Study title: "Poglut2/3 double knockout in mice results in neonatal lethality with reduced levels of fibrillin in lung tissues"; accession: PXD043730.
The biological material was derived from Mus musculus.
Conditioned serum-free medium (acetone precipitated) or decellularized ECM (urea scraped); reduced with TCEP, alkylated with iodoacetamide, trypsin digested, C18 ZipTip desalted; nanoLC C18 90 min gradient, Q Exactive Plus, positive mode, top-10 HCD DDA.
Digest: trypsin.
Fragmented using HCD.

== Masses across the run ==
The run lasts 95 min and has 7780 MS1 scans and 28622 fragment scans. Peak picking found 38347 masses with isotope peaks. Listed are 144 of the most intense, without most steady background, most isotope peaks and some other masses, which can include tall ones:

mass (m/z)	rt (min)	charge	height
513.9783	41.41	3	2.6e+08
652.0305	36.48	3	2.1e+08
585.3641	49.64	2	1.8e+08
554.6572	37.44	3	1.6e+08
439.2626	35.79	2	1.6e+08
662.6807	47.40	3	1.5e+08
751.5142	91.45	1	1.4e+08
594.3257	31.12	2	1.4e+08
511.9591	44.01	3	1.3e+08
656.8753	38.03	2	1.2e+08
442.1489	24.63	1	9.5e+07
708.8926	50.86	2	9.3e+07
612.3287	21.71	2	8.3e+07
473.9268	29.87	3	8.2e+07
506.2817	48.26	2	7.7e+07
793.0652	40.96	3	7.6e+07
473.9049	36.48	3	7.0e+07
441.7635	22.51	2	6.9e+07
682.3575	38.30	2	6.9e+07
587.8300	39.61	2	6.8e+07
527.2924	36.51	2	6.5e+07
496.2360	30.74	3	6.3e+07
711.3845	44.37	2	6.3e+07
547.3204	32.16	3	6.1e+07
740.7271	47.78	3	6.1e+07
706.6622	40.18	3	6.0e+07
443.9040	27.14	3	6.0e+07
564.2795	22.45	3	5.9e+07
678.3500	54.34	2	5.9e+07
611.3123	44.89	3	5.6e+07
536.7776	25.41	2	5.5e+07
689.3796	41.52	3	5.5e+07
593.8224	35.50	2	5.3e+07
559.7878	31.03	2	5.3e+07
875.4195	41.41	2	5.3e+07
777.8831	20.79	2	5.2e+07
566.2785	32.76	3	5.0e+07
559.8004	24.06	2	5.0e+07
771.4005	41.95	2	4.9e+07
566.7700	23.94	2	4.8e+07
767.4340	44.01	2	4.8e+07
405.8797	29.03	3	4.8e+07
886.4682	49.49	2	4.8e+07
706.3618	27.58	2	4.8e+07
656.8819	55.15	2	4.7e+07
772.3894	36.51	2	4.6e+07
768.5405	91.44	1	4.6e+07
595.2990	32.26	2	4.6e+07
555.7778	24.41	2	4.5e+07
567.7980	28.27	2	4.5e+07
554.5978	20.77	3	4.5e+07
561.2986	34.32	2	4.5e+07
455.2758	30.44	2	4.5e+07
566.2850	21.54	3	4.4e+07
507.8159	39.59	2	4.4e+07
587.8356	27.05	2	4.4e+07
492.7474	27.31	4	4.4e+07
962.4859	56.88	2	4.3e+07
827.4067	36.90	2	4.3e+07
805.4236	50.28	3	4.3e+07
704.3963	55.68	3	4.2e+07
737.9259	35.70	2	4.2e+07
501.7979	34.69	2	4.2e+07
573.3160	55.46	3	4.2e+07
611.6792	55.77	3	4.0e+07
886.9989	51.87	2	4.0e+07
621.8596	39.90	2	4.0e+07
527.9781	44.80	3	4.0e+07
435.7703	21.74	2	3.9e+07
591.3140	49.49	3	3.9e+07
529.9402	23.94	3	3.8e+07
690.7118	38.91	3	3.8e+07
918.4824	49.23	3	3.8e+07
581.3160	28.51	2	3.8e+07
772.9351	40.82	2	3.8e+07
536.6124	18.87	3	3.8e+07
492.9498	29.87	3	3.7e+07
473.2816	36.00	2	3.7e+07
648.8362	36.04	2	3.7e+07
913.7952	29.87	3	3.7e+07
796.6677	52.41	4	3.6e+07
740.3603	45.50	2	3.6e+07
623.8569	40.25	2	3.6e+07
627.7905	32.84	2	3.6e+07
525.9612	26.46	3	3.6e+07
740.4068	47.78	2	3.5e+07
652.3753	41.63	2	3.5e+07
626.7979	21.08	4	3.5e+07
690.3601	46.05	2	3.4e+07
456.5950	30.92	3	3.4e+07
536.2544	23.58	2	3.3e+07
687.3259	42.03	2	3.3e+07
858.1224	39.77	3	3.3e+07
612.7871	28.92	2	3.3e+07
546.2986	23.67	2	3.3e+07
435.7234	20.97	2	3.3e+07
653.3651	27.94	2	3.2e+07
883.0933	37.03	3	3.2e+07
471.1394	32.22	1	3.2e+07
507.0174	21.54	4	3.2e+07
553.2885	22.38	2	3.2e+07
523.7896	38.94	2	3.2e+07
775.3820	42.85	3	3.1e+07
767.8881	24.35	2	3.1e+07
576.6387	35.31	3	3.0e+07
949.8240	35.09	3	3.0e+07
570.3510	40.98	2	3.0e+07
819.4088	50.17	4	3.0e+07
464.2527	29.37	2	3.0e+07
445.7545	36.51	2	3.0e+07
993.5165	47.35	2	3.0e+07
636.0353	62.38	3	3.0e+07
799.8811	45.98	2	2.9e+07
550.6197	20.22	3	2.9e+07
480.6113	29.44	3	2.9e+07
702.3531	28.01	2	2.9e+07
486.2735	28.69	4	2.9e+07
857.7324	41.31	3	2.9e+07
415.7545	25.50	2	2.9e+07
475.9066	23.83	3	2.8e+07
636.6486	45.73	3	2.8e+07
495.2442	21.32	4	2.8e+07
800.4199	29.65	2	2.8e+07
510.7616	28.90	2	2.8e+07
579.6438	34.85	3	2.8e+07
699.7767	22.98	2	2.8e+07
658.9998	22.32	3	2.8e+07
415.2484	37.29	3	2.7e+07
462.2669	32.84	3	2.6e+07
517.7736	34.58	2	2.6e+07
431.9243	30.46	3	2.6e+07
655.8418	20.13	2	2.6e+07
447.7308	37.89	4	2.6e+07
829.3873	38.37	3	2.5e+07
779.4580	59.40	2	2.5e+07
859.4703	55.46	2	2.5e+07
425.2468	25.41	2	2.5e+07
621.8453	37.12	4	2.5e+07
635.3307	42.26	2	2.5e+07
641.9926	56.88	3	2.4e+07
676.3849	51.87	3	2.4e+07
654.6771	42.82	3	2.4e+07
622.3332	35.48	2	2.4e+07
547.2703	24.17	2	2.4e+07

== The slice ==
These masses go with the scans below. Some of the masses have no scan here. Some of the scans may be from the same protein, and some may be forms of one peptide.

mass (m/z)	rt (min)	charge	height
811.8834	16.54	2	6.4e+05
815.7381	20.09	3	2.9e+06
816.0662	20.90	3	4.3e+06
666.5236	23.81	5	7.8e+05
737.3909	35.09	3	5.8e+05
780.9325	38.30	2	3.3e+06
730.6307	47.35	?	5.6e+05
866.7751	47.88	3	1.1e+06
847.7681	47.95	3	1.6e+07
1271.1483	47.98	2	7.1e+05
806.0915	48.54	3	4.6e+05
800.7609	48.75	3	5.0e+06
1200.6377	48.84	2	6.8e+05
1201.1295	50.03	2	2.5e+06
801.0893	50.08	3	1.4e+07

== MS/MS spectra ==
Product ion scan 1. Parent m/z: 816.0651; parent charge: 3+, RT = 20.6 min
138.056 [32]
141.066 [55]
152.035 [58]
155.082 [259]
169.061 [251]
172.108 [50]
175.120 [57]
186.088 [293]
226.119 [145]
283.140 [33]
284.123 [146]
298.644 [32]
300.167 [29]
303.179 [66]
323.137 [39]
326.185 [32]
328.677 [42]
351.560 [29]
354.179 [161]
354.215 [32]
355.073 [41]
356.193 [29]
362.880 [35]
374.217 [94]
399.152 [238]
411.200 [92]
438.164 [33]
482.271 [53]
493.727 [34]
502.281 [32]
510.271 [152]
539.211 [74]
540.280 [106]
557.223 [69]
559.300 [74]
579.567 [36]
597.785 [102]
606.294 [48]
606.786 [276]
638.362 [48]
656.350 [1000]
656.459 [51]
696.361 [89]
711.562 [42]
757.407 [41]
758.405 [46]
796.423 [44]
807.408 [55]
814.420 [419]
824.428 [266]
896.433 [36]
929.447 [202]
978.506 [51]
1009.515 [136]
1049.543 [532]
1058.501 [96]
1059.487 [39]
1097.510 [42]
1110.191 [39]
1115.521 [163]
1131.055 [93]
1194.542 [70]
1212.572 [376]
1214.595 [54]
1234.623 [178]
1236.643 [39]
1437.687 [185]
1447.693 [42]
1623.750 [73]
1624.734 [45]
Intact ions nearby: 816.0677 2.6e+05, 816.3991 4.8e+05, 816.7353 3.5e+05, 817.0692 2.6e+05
ID: GQPGAQGVKGEPGAPGEN[Deamidated]GTPGQAGAR, secure, 99%
Source protein: Collagen alpha-2(I) chain (Col1a2, Q01149)
Fragment matches:
internal PG	155.082
b2-NH3	169.061
y1	175.120
b2	186.088
internal QP	226.119
b3	283.140
internal GEP	284.123
y3	303.179
b4-NH3	323.137
y7²⁺	328.677
internal QPGA	354.179
internal AQGV	356.193
y4	374.217
internal PGEN[Deamidated]	399.152
b5	411.200
y5	502.281
internal PGAQGV	510.271
internal PGEN[Deamidated]GT	557.223
y6	559.300
y13-H2O²⁺	597.785
y13²⁺	606.786
y7	656.350
y8	757.407
y9-H2O	796.423
y9	814.420
y10	929.447
b11	1009.515
y11	1058.501
y12-H2O	1097.510
y12	1115.521
y25²⁺	1131.055
y13-H2O	1194.542
y13	1212.572
b14	1234.623
y16	1437.687
y18	1623.750

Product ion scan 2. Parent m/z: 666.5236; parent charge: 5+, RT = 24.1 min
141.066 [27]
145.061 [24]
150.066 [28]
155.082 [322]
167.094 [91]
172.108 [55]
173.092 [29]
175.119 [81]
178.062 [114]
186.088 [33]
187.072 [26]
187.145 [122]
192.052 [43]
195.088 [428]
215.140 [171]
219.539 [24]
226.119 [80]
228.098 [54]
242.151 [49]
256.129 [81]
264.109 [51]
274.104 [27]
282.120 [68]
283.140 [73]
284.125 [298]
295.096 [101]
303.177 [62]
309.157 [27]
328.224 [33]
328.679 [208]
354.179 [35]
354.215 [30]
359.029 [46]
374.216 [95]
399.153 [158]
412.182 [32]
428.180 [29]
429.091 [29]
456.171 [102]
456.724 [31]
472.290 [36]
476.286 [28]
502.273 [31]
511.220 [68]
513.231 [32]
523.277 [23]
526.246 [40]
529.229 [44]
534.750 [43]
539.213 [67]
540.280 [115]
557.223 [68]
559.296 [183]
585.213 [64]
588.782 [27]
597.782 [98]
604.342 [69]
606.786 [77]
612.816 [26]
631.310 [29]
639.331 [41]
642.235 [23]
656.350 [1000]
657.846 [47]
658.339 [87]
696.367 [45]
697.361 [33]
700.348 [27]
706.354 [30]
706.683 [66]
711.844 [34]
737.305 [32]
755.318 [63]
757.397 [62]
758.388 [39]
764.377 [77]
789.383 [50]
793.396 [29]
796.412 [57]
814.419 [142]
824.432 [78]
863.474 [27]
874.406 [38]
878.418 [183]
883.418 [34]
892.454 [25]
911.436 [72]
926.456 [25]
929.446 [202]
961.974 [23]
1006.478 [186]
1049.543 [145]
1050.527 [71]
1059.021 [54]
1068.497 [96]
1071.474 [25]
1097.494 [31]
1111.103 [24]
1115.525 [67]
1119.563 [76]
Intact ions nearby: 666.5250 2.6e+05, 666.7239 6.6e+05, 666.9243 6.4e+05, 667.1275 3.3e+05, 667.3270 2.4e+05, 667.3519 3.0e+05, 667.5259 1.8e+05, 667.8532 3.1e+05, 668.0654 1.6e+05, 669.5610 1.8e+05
Relative to scan 1, this peptide measures about 882.41 Da heavier. Recurring here: that scan's y6, y7, y7²⁺, y8, y9, y10, y12 and y13²⁺. Shifted by that mass: scan 1's b2 to 1068.497 (b11 here).
ID: GHSGMDGLKGQPGAQGVKGEPGAPGEN[Deamidated]GTPGQAGAR, probable, 90%
Source protein: Collagen alpha-2(I) chain (Col1a2, Q01149)
Fragment matches:
internal SG	145.061
internal PG	155.082
a2	167.094
y1	175.119
internal GQ	186.088
internal GE	187.072
b2	195.088
internal QP	226.119
internal GTP	256.129
b3-H2O	264.109
internal N[Deamidated]GT	274.104
b3	282.120
internal GQP	283.140
internal GEP	284.125
y3	303.177
y7²⁺	328.679
internal QPGA	354.179
y4	374.216
internal PGEN[Deamidated]	399.153
internal PGEN[Deamidated]G	456.171
y5	502.273
b11²⁺	534.750
internal PGEN[Deamidated]GT	557.223
y6	559.296
b6	585.213
y13-H2O²⁺	597.782
y13²⁺	606.786
b20³⁺	631.310
y7-NH3	639.331
b7	642.235
y7	656.350
b23³⁺	706.354
b23³⁺ iso1	706.683
b8-H2O	737.305
b8	755.318
y8	757.397
b17²⁺	789.383
y9-H2O	796.412
y9	814.419
b9	883.418
y10-H2O	911.436
y10	929.446
b23²⁺	1059.021
b11	1068.497
y12-H2O	1097.494
y12	1115.525

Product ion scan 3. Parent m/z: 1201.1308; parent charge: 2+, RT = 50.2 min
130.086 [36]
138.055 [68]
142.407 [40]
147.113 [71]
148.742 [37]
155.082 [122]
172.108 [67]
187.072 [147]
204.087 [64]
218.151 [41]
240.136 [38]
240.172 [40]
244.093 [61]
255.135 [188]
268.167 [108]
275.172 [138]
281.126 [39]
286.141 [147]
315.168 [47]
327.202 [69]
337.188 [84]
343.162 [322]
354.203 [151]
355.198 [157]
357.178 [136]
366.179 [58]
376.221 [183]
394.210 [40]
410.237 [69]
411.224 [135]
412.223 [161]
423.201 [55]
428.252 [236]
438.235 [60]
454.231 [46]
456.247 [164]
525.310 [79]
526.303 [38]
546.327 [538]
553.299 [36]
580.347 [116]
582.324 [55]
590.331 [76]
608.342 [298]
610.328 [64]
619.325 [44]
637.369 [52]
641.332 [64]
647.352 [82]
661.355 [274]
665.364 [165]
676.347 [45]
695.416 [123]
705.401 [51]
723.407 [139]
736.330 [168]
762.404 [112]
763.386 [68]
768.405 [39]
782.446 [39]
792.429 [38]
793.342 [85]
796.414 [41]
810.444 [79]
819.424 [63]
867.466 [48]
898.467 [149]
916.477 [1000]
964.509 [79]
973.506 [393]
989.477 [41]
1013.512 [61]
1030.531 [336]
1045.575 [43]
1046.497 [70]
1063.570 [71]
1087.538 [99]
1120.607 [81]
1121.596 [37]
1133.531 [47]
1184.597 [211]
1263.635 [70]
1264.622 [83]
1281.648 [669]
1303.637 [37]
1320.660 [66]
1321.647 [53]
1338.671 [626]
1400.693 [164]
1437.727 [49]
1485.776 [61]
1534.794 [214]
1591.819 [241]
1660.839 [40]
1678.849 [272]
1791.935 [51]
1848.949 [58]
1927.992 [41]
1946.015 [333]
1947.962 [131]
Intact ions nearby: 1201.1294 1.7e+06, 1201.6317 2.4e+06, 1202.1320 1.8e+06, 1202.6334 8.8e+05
ID: GEVGLPGLSGPVGPPGNPGTN[Deamidated]GLTGAK, secure, 99%
Source protein: Collagen alpha-2(I) chain (Col1a2, Q01149)
Fragment matches:
y1-NH3	130.086
y1	147.113
internal PG	155.082
b2	187.072
y2	218.151
internal GLP	268.167
y3	275.172
b3	286.141
a4	315.168
b4	343.162
internal PGLS	355.198
internal PPGN	366.179
y4	376.221
internal PGLSG	412.223
internal PGNPG	423.201
a5	428.252
b5-H2O	438.235
b5	456.247
y6	546.327
b6	553.299
a7	582.324
b7	610.328
y14²⁺	641.332
y7	661.355
a8	695.416
b8-H2O	705.401
b8	723.407
y8	762.404
a9	782.446
b9-H2O	792.429
y18²⁺	796.414
b9	810.444
y9	819.424
b10	867.466
y10-H2O	898.467
y10	916.477
b11	964.509
y22²⁺	973.506
y11	1030.531
b12-H2O	1045.575
y12	1087.538
b13	1120.607
y13	1184.597
y14-H2O	1263.635
y14-NH3	1264.622
y14	1281.648
y15-H2O	1320.660
y15-NH3	1321.647
y15	1338.671
y16	1437.727
b17	1485.776
y17	1534.794
y18	1591.819
y19-H2O	1660.839
y19	1678.849
y20	1791.935
y21	1848.949
y22-H2O	1927.992
y22	1946.015

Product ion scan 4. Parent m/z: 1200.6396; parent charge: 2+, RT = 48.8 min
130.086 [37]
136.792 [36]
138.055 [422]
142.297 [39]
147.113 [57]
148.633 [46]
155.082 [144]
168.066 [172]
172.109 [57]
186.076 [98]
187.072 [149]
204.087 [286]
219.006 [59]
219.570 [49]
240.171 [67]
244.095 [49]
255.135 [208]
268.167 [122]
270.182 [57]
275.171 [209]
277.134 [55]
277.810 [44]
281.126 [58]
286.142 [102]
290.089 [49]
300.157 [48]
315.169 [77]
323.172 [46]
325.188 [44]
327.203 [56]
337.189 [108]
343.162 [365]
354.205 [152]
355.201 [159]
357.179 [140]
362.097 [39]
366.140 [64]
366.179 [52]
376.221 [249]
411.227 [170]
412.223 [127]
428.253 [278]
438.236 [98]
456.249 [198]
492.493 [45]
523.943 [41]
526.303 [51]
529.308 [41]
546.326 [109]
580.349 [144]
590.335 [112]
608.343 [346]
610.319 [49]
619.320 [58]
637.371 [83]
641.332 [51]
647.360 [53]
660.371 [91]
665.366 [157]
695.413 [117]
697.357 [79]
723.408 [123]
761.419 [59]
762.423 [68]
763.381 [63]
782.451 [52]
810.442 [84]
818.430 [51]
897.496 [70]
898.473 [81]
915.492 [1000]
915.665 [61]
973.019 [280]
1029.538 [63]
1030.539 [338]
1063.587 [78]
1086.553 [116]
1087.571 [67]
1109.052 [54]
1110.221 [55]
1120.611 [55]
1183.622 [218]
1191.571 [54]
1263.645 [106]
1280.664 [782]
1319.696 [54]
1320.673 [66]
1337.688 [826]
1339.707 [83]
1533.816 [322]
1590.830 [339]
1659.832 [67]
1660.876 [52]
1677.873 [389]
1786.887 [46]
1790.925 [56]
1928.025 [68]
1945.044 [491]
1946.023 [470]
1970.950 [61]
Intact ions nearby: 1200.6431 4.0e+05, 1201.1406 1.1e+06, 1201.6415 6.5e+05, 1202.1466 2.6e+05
Compared with scan 3, this peptide measures about 0.98 Da lighter. Recurring here: that scan's b7, b8, b9, b13, y1, y3, y4 and y6. Shifted by that mass: scan 3's y7 to 660.371, y8 to 761.419, y9 to 818.430, y10 to 915.492, y11 to 1029.538.
ID: GEVGLPGLSGPVGPPGNPGTNGLTGAK, secure, 99%
Source protein: Collagen alpha-2(I) chain (Col1a2, Q01149)
Fragment matches:
y1-NH3	130.086
y1	147.113
internal PG	155.082
b2	187.072
internal GLP	268.167
internal VGL	270.182
y3	275.171
b3	286.142
a4	315.169
internal GLPG	325.188
b4	343.162
internal PGLS	355.201
internal PPGN	366.179
y4	376.221
internal PGLSG	412.223
a5	428.253
b5-H2O	438.236
b5	456.249
y6-NH3	529.308
y6	546.326
b7	610.319
y7	660.371
a8	695.413
b8	723.408
y8	761.419
b9	810.442
y9	818.430
y10-H2O	897.496
y10-NH3	898.473
y10	915.492
y22²⁺	973.019
y11	1029.538
b12	1063.587
y12	1086.553
b13	1120.611
y13	1183.622
y14-NH3	1263.645
y14	1280.664
y15-H2O	1319.696
y15-NH3	1320.673
y15	1337.688
y17	1533.816
y18	1590.830
y19-H2O	1659.832
y19	1677.873
y20	1790.925
y22-NH3	1928.025
y22	1945.044

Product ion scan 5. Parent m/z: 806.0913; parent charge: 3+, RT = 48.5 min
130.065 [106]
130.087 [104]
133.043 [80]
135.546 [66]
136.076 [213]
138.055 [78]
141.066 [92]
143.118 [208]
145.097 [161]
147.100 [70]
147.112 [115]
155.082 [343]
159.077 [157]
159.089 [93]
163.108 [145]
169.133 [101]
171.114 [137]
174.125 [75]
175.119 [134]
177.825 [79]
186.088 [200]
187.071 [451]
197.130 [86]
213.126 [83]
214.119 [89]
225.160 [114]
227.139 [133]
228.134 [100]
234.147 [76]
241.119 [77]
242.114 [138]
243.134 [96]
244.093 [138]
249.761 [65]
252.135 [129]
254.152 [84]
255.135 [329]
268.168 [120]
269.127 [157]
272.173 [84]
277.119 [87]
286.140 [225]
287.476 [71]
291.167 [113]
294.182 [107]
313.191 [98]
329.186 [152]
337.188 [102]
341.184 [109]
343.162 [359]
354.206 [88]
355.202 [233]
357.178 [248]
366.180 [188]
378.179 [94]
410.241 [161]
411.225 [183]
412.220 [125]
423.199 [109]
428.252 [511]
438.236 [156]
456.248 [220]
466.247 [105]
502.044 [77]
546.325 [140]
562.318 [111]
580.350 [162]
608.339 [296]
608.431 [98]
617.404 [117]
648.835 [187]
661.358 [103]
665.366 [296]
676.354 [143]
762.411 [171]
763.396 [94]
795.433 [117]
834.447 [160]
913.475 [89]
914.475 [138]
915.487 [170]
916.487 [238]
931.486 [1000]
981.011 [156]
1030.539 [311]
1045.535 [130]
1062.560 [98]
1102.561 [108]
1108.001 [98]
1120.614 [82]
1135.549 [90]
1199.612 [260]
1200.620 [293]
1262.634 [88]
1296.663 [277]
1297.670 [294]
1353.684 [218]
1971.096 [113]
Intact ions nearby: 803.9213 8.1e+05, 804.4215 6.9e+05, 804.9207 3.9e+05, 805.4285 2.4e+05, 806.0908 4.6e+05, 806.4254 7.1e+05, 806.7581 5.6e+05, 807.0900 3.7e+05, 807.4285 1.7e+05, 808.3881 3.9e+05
ID: not identified

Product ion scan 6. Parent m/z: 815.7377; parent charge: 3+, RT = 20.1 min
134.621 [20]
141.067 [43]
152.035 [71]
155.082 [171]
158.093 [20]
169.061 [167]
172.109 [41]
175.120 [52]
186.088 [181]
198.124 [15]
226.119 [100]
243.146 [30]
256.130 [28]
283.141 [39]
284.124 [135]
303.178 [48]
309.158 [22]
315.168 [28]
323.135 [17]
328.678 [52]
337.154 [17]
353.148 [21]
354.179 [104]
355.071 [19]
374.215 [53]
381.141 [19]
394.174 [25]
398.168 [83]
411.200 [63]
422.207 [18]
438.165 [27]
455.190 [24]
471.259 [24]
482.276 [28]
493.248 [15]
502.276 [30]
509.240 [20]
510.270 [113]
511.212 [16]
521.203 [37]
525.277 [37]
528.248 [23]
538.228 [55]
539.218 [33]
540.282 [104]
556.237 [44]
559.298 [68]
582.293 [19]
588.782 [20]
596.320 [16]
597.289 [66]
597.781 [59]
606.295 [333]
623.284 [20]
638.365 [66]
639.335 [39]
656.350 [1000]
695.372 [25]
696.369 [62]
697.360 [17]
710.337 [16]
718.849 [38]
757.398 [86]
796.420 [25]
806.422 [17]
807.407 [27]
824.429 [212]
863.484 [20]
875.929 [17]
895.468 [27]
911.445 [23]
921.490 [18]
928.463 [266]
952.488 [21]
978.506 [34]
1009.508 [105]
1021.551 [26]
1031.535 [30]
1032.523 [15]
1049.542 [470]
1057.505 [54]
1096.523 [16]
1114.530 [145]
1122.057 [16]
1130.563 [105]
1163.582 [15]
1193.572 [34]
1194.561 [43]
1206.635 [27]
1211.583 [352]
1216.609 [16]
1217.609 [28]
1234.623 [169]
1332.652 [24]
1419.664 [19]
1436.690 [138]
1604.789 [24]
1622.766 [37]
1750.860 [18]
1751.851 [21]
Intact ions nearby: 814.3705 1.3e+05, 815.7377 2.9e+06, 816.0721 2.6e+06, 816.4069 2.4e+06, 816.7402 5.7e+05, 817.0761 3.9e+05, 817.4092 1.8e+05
Compared with scan 1, this peptide measures about 0.98 Da lighter. Recurring here: that scan's y1, y3, y4, y5, y6, y7, y7²⁺ and y8. Moved by the same mass, divided by the ion's charge: scan 1's y10 to 928.463, y11 to 1057.505, y12 to 1114.530, y13 to 1211.583, y13²⁺ to 606.295.
ID: GQPGAQGVKGEPGAPGENGTPGQAGAR, secure, 99%
Source protein: Collagen alpha-2(I) chain (Col1a2, Q01149)
Fragment matches:
internal PG	155.082
a2	158.093
b2-NH3	169.061
y1	175.120
b2	186.088
internal QP-CO	198.124
internal QP	226.119
internal GTP	256.130
b3	283.141
internal GEP	284.124
y3	303.178
internal KGE	315.168
b4-NH3	323.135
y7²⁺	328.678
internal QPGA	354.179
y4	374.215
b5-NH3	394.174
internal PGEN	398.168
b5	411.200
internal PGENG	455.190
y5	502.276
internal PGAPGE	509.240
internal PGAQGV	510.270
internal PGENGT	556.237
y6	559.298
b13²⁺	582.293
y13-H2O²⁺	597.289
y13-NH3²⁺	597.781
y13²⁺	606.295
y7	656.350
y16-NH3²⁺	710.337
y16²⁺	718.849
y8	757.398
b9-NH3	806.422
y19²⁺	875.929
y10-NH3	911.445
y10	928.463
b11	1009.508
y11	1057.505
y12-H2O	1096.523
y12	1114.530
y25-NH3²⁺	1122.057
y25²⁺	1130.563
b13	1163.582
y13-H2O	1193.572
y13-NH3	1194.561
y13	1211.583
b14-H2O	1216.609
b14	1234.623
y16-NH3	1419.664
y16	1436.690
y18	1622.766
y19	1750.860
y19 iso1	1751.851

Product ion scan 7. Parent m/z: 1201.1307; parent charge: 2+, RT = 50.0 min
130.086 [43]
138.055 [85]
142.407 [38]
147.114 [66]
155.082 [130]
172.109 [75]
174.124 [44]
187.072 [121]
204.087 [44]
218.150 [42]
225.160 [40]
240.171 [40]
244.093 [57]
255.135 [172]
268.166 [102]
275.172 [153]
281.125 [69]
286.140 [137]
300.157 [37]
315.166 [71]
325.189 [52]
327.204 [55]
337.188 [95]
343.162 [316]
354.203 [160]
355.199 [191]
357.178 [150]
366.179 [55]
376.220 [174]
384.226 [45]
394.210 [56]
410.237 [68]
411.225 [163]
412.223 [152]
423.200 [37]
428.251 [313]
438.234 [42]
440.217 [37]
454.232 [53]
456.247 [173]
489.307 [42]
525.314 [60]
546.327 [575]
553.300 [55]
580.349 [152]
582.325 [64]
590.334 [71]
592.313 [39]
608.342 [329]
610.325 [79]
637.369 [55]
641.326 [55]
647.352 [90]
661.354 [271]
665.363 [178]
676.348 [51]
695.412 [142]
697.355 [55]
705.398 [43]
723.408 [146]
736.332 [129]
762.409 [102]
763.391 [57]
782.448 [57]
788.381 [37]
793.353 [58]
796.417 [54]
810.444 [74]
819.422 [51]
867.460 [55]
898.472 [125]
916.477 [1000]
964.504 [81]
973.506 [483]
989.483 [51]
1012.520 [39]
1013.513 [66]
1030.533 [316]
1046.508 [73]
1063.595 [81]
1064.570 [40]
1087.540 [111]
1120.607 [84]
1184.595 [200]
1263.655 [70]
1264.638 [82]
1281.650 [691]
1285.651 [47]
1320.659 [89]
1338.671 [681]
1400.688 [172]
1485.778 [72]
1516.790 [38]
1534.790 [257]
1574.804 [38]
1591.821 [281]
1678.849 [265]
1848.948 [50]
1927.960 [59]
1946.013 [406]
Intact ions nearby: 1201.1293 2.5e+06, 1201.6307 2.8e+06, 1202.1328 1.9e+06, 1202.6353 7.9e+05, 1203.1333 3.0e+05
Same precursor as scan 3 and at about the same time. The peaks in common include scan 3's y15, y17, y18, y18²⁺, y19, y21, y22 and y22²⁺.
ID: GEVGLPGLSGPVGPPGNPGTN[Deamidated]GLTGAK, secure, 99%
Source protein: Collagen alpha-2(I) chain (Col1a2, Q01149)
Fragment matches:
y1-NH3	130.086
y1	147.114
internal PG	155.082
b2	187.072
y2	218.150
internal GLP	268.166
y3	275.172
b3	286.140
a4	315.166
internal GLPG	325.189
b4	343.162
internal PGLS	355.199
internal PPGN	366.179
y4	376.220
internal PGLSG	412.223
internal PGNPG	423.200
a5	428.251
b5-H2O	438.234
b5	456.247
y5	489.307
y6	546.327
b6	553.300
a7	582.325
b7-H2O	592.313
b7	610.325
y14²⁺	641.326
y7	661.354
a8	695.412
b8-H2O	705.398
b8	723.408
y8	762.409
a9	782.448
y18²⁺	796.417
b9	810.444
y9	819.422
b10	867.460
y10-H2O	898.472
y10	916.477
b11	964.504
y22²⁺	973.506
y11-H2O	1012.520
y11	1030.533
b12	1063.595
y12	1087.540
b13	1120.607
y13	1184.595
y14-NH3	1264.638
y14	1281.650
y15-H2O	1320.659
y15	1338.671
b17	1485.778
y17-H2O	1516.790
y17	1534.790
y18-NH3	1574.804
y18	1591.821
y19	1678.849
y21	1848.948
y22	1946.013

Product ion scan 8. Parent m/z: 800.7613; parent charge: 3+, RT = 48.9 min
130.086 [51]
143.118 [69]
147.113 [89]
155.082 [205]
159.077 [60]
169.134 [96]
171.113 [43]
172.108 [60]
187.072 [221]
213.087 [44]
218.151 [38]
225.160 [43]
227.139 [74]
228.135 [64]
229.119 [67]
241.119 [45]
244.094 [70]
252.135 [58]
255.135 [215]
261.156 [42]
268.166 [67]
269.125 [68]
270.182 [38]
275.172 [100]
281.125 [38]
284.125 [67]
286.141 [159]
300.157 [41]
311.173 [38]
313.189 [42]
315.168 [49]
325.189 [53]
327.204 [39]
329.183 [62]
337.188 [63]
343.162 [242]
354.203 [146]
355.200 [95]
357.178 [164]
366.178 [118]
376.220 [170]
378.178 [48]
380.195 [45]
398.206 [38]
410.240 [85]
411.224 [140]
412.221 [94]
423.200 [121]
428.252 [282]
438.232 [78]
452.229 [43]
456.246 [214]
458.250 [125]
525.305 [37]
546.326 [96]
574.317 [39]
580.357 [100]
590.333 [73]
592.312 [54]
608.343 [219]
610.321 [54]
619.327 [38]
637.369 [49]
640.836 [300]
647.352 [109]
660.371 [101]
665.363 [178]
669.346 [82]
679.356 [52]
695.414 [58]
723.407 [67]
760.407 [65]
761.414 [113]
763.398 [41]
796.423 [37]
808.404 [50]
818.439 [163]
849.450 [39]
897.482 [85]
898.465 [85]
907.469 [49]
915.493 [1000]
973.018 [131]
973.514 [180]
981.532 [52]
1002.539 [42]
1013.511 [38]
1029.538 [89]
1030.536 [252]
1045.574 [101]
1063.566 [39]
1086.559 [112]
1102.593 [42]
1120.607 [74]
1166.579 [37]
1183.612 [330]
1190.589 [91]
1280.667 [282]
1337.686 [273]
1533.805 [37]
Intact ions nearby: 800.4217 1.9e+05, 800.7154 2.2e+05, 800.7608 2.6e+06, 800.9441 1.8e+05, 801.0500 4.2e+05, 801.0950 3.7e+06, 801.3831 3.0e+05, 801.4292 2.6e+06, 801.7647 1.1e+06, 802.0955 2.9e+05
Same neutral mass as scan 4, in a different charge state and at about the same time. Shared peaks include scan 4's y10, y11, y12, y13, y14, y15, y17 and y22²⁺.
ID: GEVGLPGLSGPVGPPGNPGTNGLTGAK, secure, 99%
Source protein: Collagen alpha-2(I) chain (Col1a2, Q01149)
Fragment matches:
y1-NH3	130.086
internal GL-CO	143.118
y1	147.113
internal PG	155.082
a2	159.077
internal GL	171.113
b2	187.072
y2	218.151
internal EV	229.119
internal GPP	252.135
internal GLP	268.166
internal PGN	269.125
internal VGL	270.182
y3	275.172
b3	286.141
internal GPVG	311.173
a4	315.168
internal GLPG	325.189
internal GLTG	329.183
b4	343.162
internal PGLS	355.200
internal PPGN	366.178
y4	376.220
internal PGLSG	412.221
internal PGNPG	423.200
a5	428.252
b5-H2O	438.232
b5	456.246
y10²⁺	458.250
y6	546.326
y13²⁺	592.312
b7	610.321
y14²⁺	640.836
y7	660.371
y15²⁺	669.346
a8	695.414
b8	723.407
y8	761.414
y9	818.439
b10-H2O	849.450
y10-H2O	897.482
y10-NH3	898.465
y10	915.493
y22²⁺	973.018
y22²⁺ iso1	973.514
y11	1029.538
b12-H2O	1045.574
y12	1086.559
b13-H2O	1102.593
b13	1120.607
y13-NH3	1166.579
y13	1183.612
y14	1280.667
y15	1337.686
y17	1533.805
Further peaks fit a co-eluting peptide: SQHVQVEEGSEPDAFWEALGGK, 3+, precursor 800.71. Ions: y3 261.156, b4 452.229, b6 679.356, y7 760.407, y8 907.469, y11 1190.589

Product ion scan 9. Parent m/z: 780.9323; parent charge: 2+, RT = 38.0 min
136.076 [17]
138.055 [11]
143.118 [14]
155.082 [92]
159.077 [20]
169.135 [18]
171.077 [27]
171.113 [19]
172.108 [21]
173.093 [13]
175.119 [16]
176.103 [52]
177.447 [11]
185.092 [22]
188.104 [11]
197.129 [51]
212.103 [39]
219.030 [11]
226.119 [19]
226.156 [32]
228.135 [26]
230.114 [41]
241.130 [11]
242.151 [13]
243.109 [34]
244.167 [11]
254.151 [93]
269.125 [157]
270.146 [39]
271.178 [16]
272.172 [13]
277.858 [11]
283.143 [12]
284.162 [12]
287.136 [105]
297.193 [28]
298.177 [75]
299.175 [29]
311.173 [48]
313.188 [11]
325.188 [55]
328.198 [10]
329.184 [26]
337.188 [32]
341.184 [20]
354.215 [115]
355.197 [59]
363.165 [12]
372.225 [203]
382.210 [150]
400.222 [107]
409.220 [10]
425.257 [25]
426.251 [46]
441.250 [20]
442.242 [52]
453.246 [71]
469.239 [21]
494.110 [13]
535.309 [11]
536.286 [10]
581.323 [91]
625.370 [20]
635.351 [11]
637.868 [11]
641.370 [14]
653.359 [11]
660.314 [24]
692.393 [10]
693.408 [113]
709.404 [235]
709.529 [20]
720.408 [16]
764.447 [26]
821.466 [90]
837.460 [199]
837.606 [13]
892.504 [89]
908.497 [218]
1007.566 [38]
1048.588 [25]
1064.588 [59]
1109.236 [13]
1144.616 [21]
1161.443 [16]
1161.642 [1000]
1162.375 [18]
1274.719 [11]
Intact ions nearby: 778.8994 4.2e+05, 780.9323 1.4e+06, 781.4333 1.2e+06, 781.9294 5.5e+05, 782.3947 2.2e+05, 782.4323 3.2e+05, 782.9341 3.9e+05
ID: GATGLPGVAGAP[Oxidation]GLPGPR, uncertain, 55%; alternatively GATGLPGVAGAPGLP[Oxidation]GPR, outside chance, 15%; alternatively other, outside chance, 30%
Positional isomers that this scan does not fully resolve.
Source protein: Collagen alpha-2(I) chain (Col1a2, Q01149), if the peptide is right
Fragment matches, assuming the first:
internal GL-CO	143.118
internal PG	155.082
internal TG	159.077
internal P[Oxidation]G	171.077
internal GL	171.113
internal AT	173.093
y1	175.119
internal AP[Oxidation]	185.092
b3-H2O	212.103
internal GVA	228.135
b3	230.114
internal PGV	254.151
b4-H2O	269.125
y2	272.172
internal P[Oxidation]GL	284.162
b4	287.136
internal VAGA	299.175
internal GLPG	325.188
internal AP[Oxidation]GL	355.197
a5	372.225
b5-H2O	382.210
b5	400.222
y4-NH3	409.220
y4	426.251
internal PGVAGA	453.246
b7-H2O	536.286
y13²⁺	581.323
a8	625.370
b8-H2O	635.351
y14²⁺	637.868
b8	653.359
y7	709.404
y9	837.460
y10	908.497
y11	1007.566
y12	1064.588
y13-NH3	1144.616
y13	1161.642
y14	1274.719

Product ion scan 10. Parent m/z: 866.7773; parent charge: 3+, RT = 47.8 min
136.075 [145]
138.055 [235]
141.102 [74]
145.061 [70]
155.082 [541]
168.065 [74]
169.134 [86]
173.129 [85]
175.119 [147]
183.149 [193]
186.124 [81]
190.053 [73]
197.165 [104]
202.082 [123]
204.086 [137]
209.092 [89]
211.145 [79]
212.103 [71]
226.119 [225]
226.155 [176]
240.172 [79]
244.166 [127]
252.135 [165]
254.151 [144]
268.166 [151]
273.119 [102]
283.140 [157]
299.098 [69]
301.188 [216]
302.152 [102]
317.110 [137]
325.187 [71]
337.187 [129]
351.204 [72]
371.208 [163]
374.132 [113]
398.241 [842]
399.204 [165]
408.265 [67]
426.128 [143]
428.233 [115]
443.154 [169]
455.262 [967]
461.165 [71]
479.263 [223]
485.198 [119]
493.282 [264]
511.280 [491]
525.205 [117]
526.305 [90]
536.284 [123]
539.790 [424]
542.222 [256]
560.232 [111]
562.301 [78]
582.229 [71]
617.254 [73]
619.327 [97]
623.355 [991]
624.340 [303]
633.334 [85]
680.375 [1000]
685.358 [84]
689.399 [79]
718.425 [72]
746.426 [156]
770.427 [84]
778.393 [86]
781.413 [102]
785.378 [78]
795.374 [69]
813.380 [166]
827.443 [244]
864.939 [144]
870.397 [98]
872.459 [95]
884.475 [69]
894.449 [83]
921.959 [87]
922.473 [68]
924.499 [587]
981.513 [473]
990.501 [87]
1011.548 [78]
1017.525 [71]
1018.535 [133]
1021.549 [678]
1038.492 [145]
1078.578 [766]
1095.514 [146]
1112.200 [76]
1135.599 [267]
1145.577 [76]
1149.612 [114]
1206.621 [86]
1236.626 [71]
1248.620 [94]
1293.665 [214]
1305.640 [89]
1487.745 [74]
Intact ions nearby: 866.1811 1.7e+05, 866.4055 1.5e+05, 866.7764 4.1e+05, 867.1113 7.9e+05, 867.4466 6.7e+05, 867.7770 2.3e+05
ID: [Carbamidomethyl]-GSDGSVGPVGPAGPIGSAGPPGFPGAPGPK, favoured, 65%; alternatively other, outside chance, 35%
Source protein: Collagen alpha-2(I) chain (Col1a2, Q01149), if the peptide is right
Fragment matches:
internal GS	145.061
internal GP	155.082
internal PI-CO	183.149
b2	202.082
internal PI	211.145
internal GPA	226.119
y2-H2O	226.155
y2	244.166
internal GPP	252.135
internal VGP	254.151
internal GPI	268.166
internal GSAG	273.119
internal GPAG	283.140
b3-H2O	299.098
y3	301.188
internal PGF	302.152
b3	317.110
internal VGPA	325.187
internal PVGP	351.204
b4	374.132
y4	398.241
internal PPGF	399.204
b5-H2O	443.154
b5	461.165
internal PVGPAG	479.263
internal PAGPIG	493.282
y11²⁺	511.280
y6	526.305
y12²⁺	539.790
b6-H2O	542.222
b6	560.232
b7	617.254
y7	623.355
y8	770.427
a9	785.378
b9-H2O	795.374
b9	813.380
y9	827.443
b10	870.397
y21-H2O²⁺	884.475
y10	924.499
y11	1021.549
b12	1038.492
y12	1078.578
b13	1095.514
y13	1149.612
y14	1236.626
y15	1293.665
b15	1305.640

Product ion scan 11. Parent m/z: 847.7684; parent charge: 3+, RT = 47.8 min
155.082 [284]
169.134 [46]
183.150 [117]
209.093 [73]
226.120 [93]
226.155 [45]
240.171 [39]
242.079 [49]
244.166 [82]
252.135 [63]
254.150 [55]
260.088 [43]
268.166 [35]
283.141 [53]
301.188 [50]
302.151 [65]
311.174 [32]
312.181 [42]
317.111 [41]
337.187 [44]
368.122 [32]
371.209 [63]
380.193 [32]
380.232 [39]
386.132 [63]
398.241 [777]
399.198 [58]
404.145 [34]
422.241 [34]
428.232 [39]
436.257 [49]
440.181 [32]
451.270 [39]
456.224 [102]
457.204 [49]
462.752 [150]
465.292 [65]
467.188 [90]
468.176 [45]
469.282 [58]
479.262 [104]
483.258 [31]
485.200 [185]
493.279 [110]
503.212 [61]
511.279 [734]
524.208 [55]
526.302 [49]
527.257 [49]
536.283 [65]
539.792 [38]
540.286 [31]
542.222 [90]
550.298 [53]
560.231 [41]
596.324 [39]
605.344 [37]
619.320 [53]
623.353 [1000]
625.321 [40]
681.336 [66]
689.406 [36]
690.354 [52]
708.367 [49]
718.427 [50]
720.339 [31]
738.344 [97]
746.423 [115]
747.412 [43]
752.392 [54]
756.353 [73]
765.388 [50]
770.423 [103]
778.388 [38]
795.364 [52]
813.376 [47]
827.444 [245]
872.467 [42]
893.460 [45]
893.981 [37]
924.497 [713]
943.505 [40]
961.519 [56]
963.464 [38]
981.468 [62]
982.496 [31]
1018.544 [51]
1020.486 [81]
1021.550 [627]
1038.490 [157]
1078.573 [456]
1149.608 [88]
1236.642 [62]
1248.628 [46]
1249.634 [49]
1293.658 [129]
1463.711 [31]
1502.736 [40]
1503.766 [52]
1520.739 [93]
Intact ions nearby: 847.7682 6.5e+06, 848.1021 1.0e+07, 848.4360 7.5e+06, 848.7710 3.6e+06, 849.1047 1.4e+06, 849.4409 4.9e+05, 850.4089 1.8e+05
ID: GSDGSVGPVGPAGPIGSAGPPGFPGAPGPK, secure, 99%
Source protein: Collagen alpha-2(I) chain (Col1a2, Q01149)
Fragment matches:
internal GP	155.082
internal GPA	226.120
y2-H2O	226.155
b3-H2O	242.079
y2	244.166
internal GPP	252.135
internal VGP	254.150
b3	260.088
internal GPI	268.166
internal GPAG	283.141
y3	301.188
internal PGF	302.151
internal GPVG	311.174
y7²⁺	312.181
b4	317.111
internal PGAPG	380.193
y4-H2O	380.232
b5-H2O	386.132
y4	398.241
b5	404.145
internal PVGPA	422.241
internal PAGPI	436.257
internal PGFPG	456.224
y10²⁺	462.752
y5	469.282
internal PVGPAG	479.262
internal PIGSAG	483.258
b6-H2O	485.200
internal PAGPIG	493.279
b6	503.212
y11²⁺	511.279
y6	526.302
y12²⁺	539.792
b7-H2O	542.222
b7	560.231
y7	623.353
b9-H2O	738.344
b9	756.353
y8	770.423
b10-H2O	795.364
b10	813.376
y9	827.444
y10	924.497
b12-H2O	963.464
b12	981.468
b13-H2O	1020.486
y11	1021.550
b13	1038.490
y12	1078.573
y13	1149.608
y14	1236.642
b15	1248.628
b15 iso1	1249.634
y15	1293.658
b18	1463.711
b19-H2O	1502.736
b19	1520.739

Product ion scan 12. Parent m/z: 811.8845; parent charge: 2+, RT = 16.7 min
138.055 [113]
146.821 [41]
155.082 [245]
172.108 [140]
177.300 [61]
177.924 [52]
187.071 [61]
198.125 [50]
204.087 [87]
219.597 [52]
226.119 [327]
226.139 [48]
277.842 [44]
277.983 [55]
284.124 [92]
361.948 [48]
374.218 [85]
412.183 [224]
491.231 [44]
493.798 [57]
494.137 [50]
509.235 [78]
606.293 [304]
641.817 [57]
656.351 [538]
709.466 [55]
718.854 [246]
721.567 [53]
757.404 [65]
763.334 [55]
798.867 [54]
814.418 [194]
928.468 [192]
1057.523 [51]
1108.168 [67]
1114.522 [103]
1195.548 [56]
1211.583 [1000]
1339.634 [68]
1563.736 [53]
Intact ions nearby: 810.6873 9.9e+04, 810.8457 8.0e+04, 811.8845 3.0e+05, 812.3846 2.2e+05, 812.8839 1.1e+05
Relative to scan 6, this peptide measures about 822.44 Da lighter. Recurring here: that scan's y7, y8, y10, y11, y12, y13, y13²⁺ and y16²⁺. Shifted by that mass: that scan's b11 to 187.071 (b2 here), b14 to 412.183 (b5 here).
ID: GEPGAPGENGTPGQAGAR, secure, 99%
Source protein: Collagen alpha-2(I) chain (Col1a2, Q01149)
Fragment matches:
internal PG	155.082
b2	187.071
internal PGA	226.119
b3	284.124
y4	374.218
b5	412.183
b6-H2O	491.231
b6	509.235
y13²⁺	606.293
y14²⁺	641.817
y7	656.351
y16²⁺	718.854
y8	757.404
y9	814.418
y10	928.468
y11	1057.523
y12	1114.522
y13	1211.583
y15	1339.634

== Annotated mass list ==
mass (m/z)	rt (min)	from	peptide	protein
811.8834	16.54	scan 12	GEPGAPGENGTPGQAGAR	Col1a2
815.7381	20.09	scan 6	GQPGAQGVKGEPGAPGENGTPGQAGAR	Col1a2
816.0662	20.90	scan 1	GQPGAQGVKGEPGAPGEN[Deamidated]GTPGQAGAR	Col1a2
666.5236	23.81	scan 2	GHSGMDGLKGQPGAQGVKGEPGAPGEN[Deamidated]GTPGQAGAR	Col1a2
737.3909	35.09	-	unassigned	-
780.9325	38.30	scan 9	GATGLPGVAGAP[Oxidation]GLPGPR (uncertain)	Col1a2, if the peptide is right
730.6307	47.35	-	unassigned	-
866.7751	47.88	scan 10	[Carbamidomethyl]-GSDGSVGPVGPAGPIGSAGPPGFPGAPGPK (uncertain)	Col1a2, if the peptide is right
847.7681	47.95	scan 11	GSDGSVGPVGPAGPIGSAGPPGFPGAPGPK	Col1a2
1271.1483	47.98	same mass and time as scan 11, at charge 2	GSDGSVGPVGPAGPIGSAGPPGFPGAPGPK	Col1a2
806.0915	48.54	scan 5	unassigned	-
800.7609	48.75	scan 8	GEVGLPGLSGPVGPPGNPGTNGLTGAK	Col1a2
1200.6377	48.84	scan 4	GEVGLPGLSGPVGPPGNPGTNGLTGAK	Col1a2
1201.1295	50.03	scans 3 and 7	GEVGLPGLSGPVGPPGNPGTN[Deamidated]GLTGAK	Col1a2
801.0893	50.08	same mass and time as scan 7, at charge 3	GEVGLPGLSGPVGPPGNPGTN[Deamidated]GLTGAK	Col1a2

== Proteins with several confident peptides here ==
- Scans 1, 2, 3, 4, 6, 7, 8, 11 and 12: 5 peptides of Collagen alpha-2(I) chain (Col1a2, Q01149). These scans cover residues 187-222, 241-270 and 289-315 of its 1372 residues. Scans 9 and 10 may belong here too.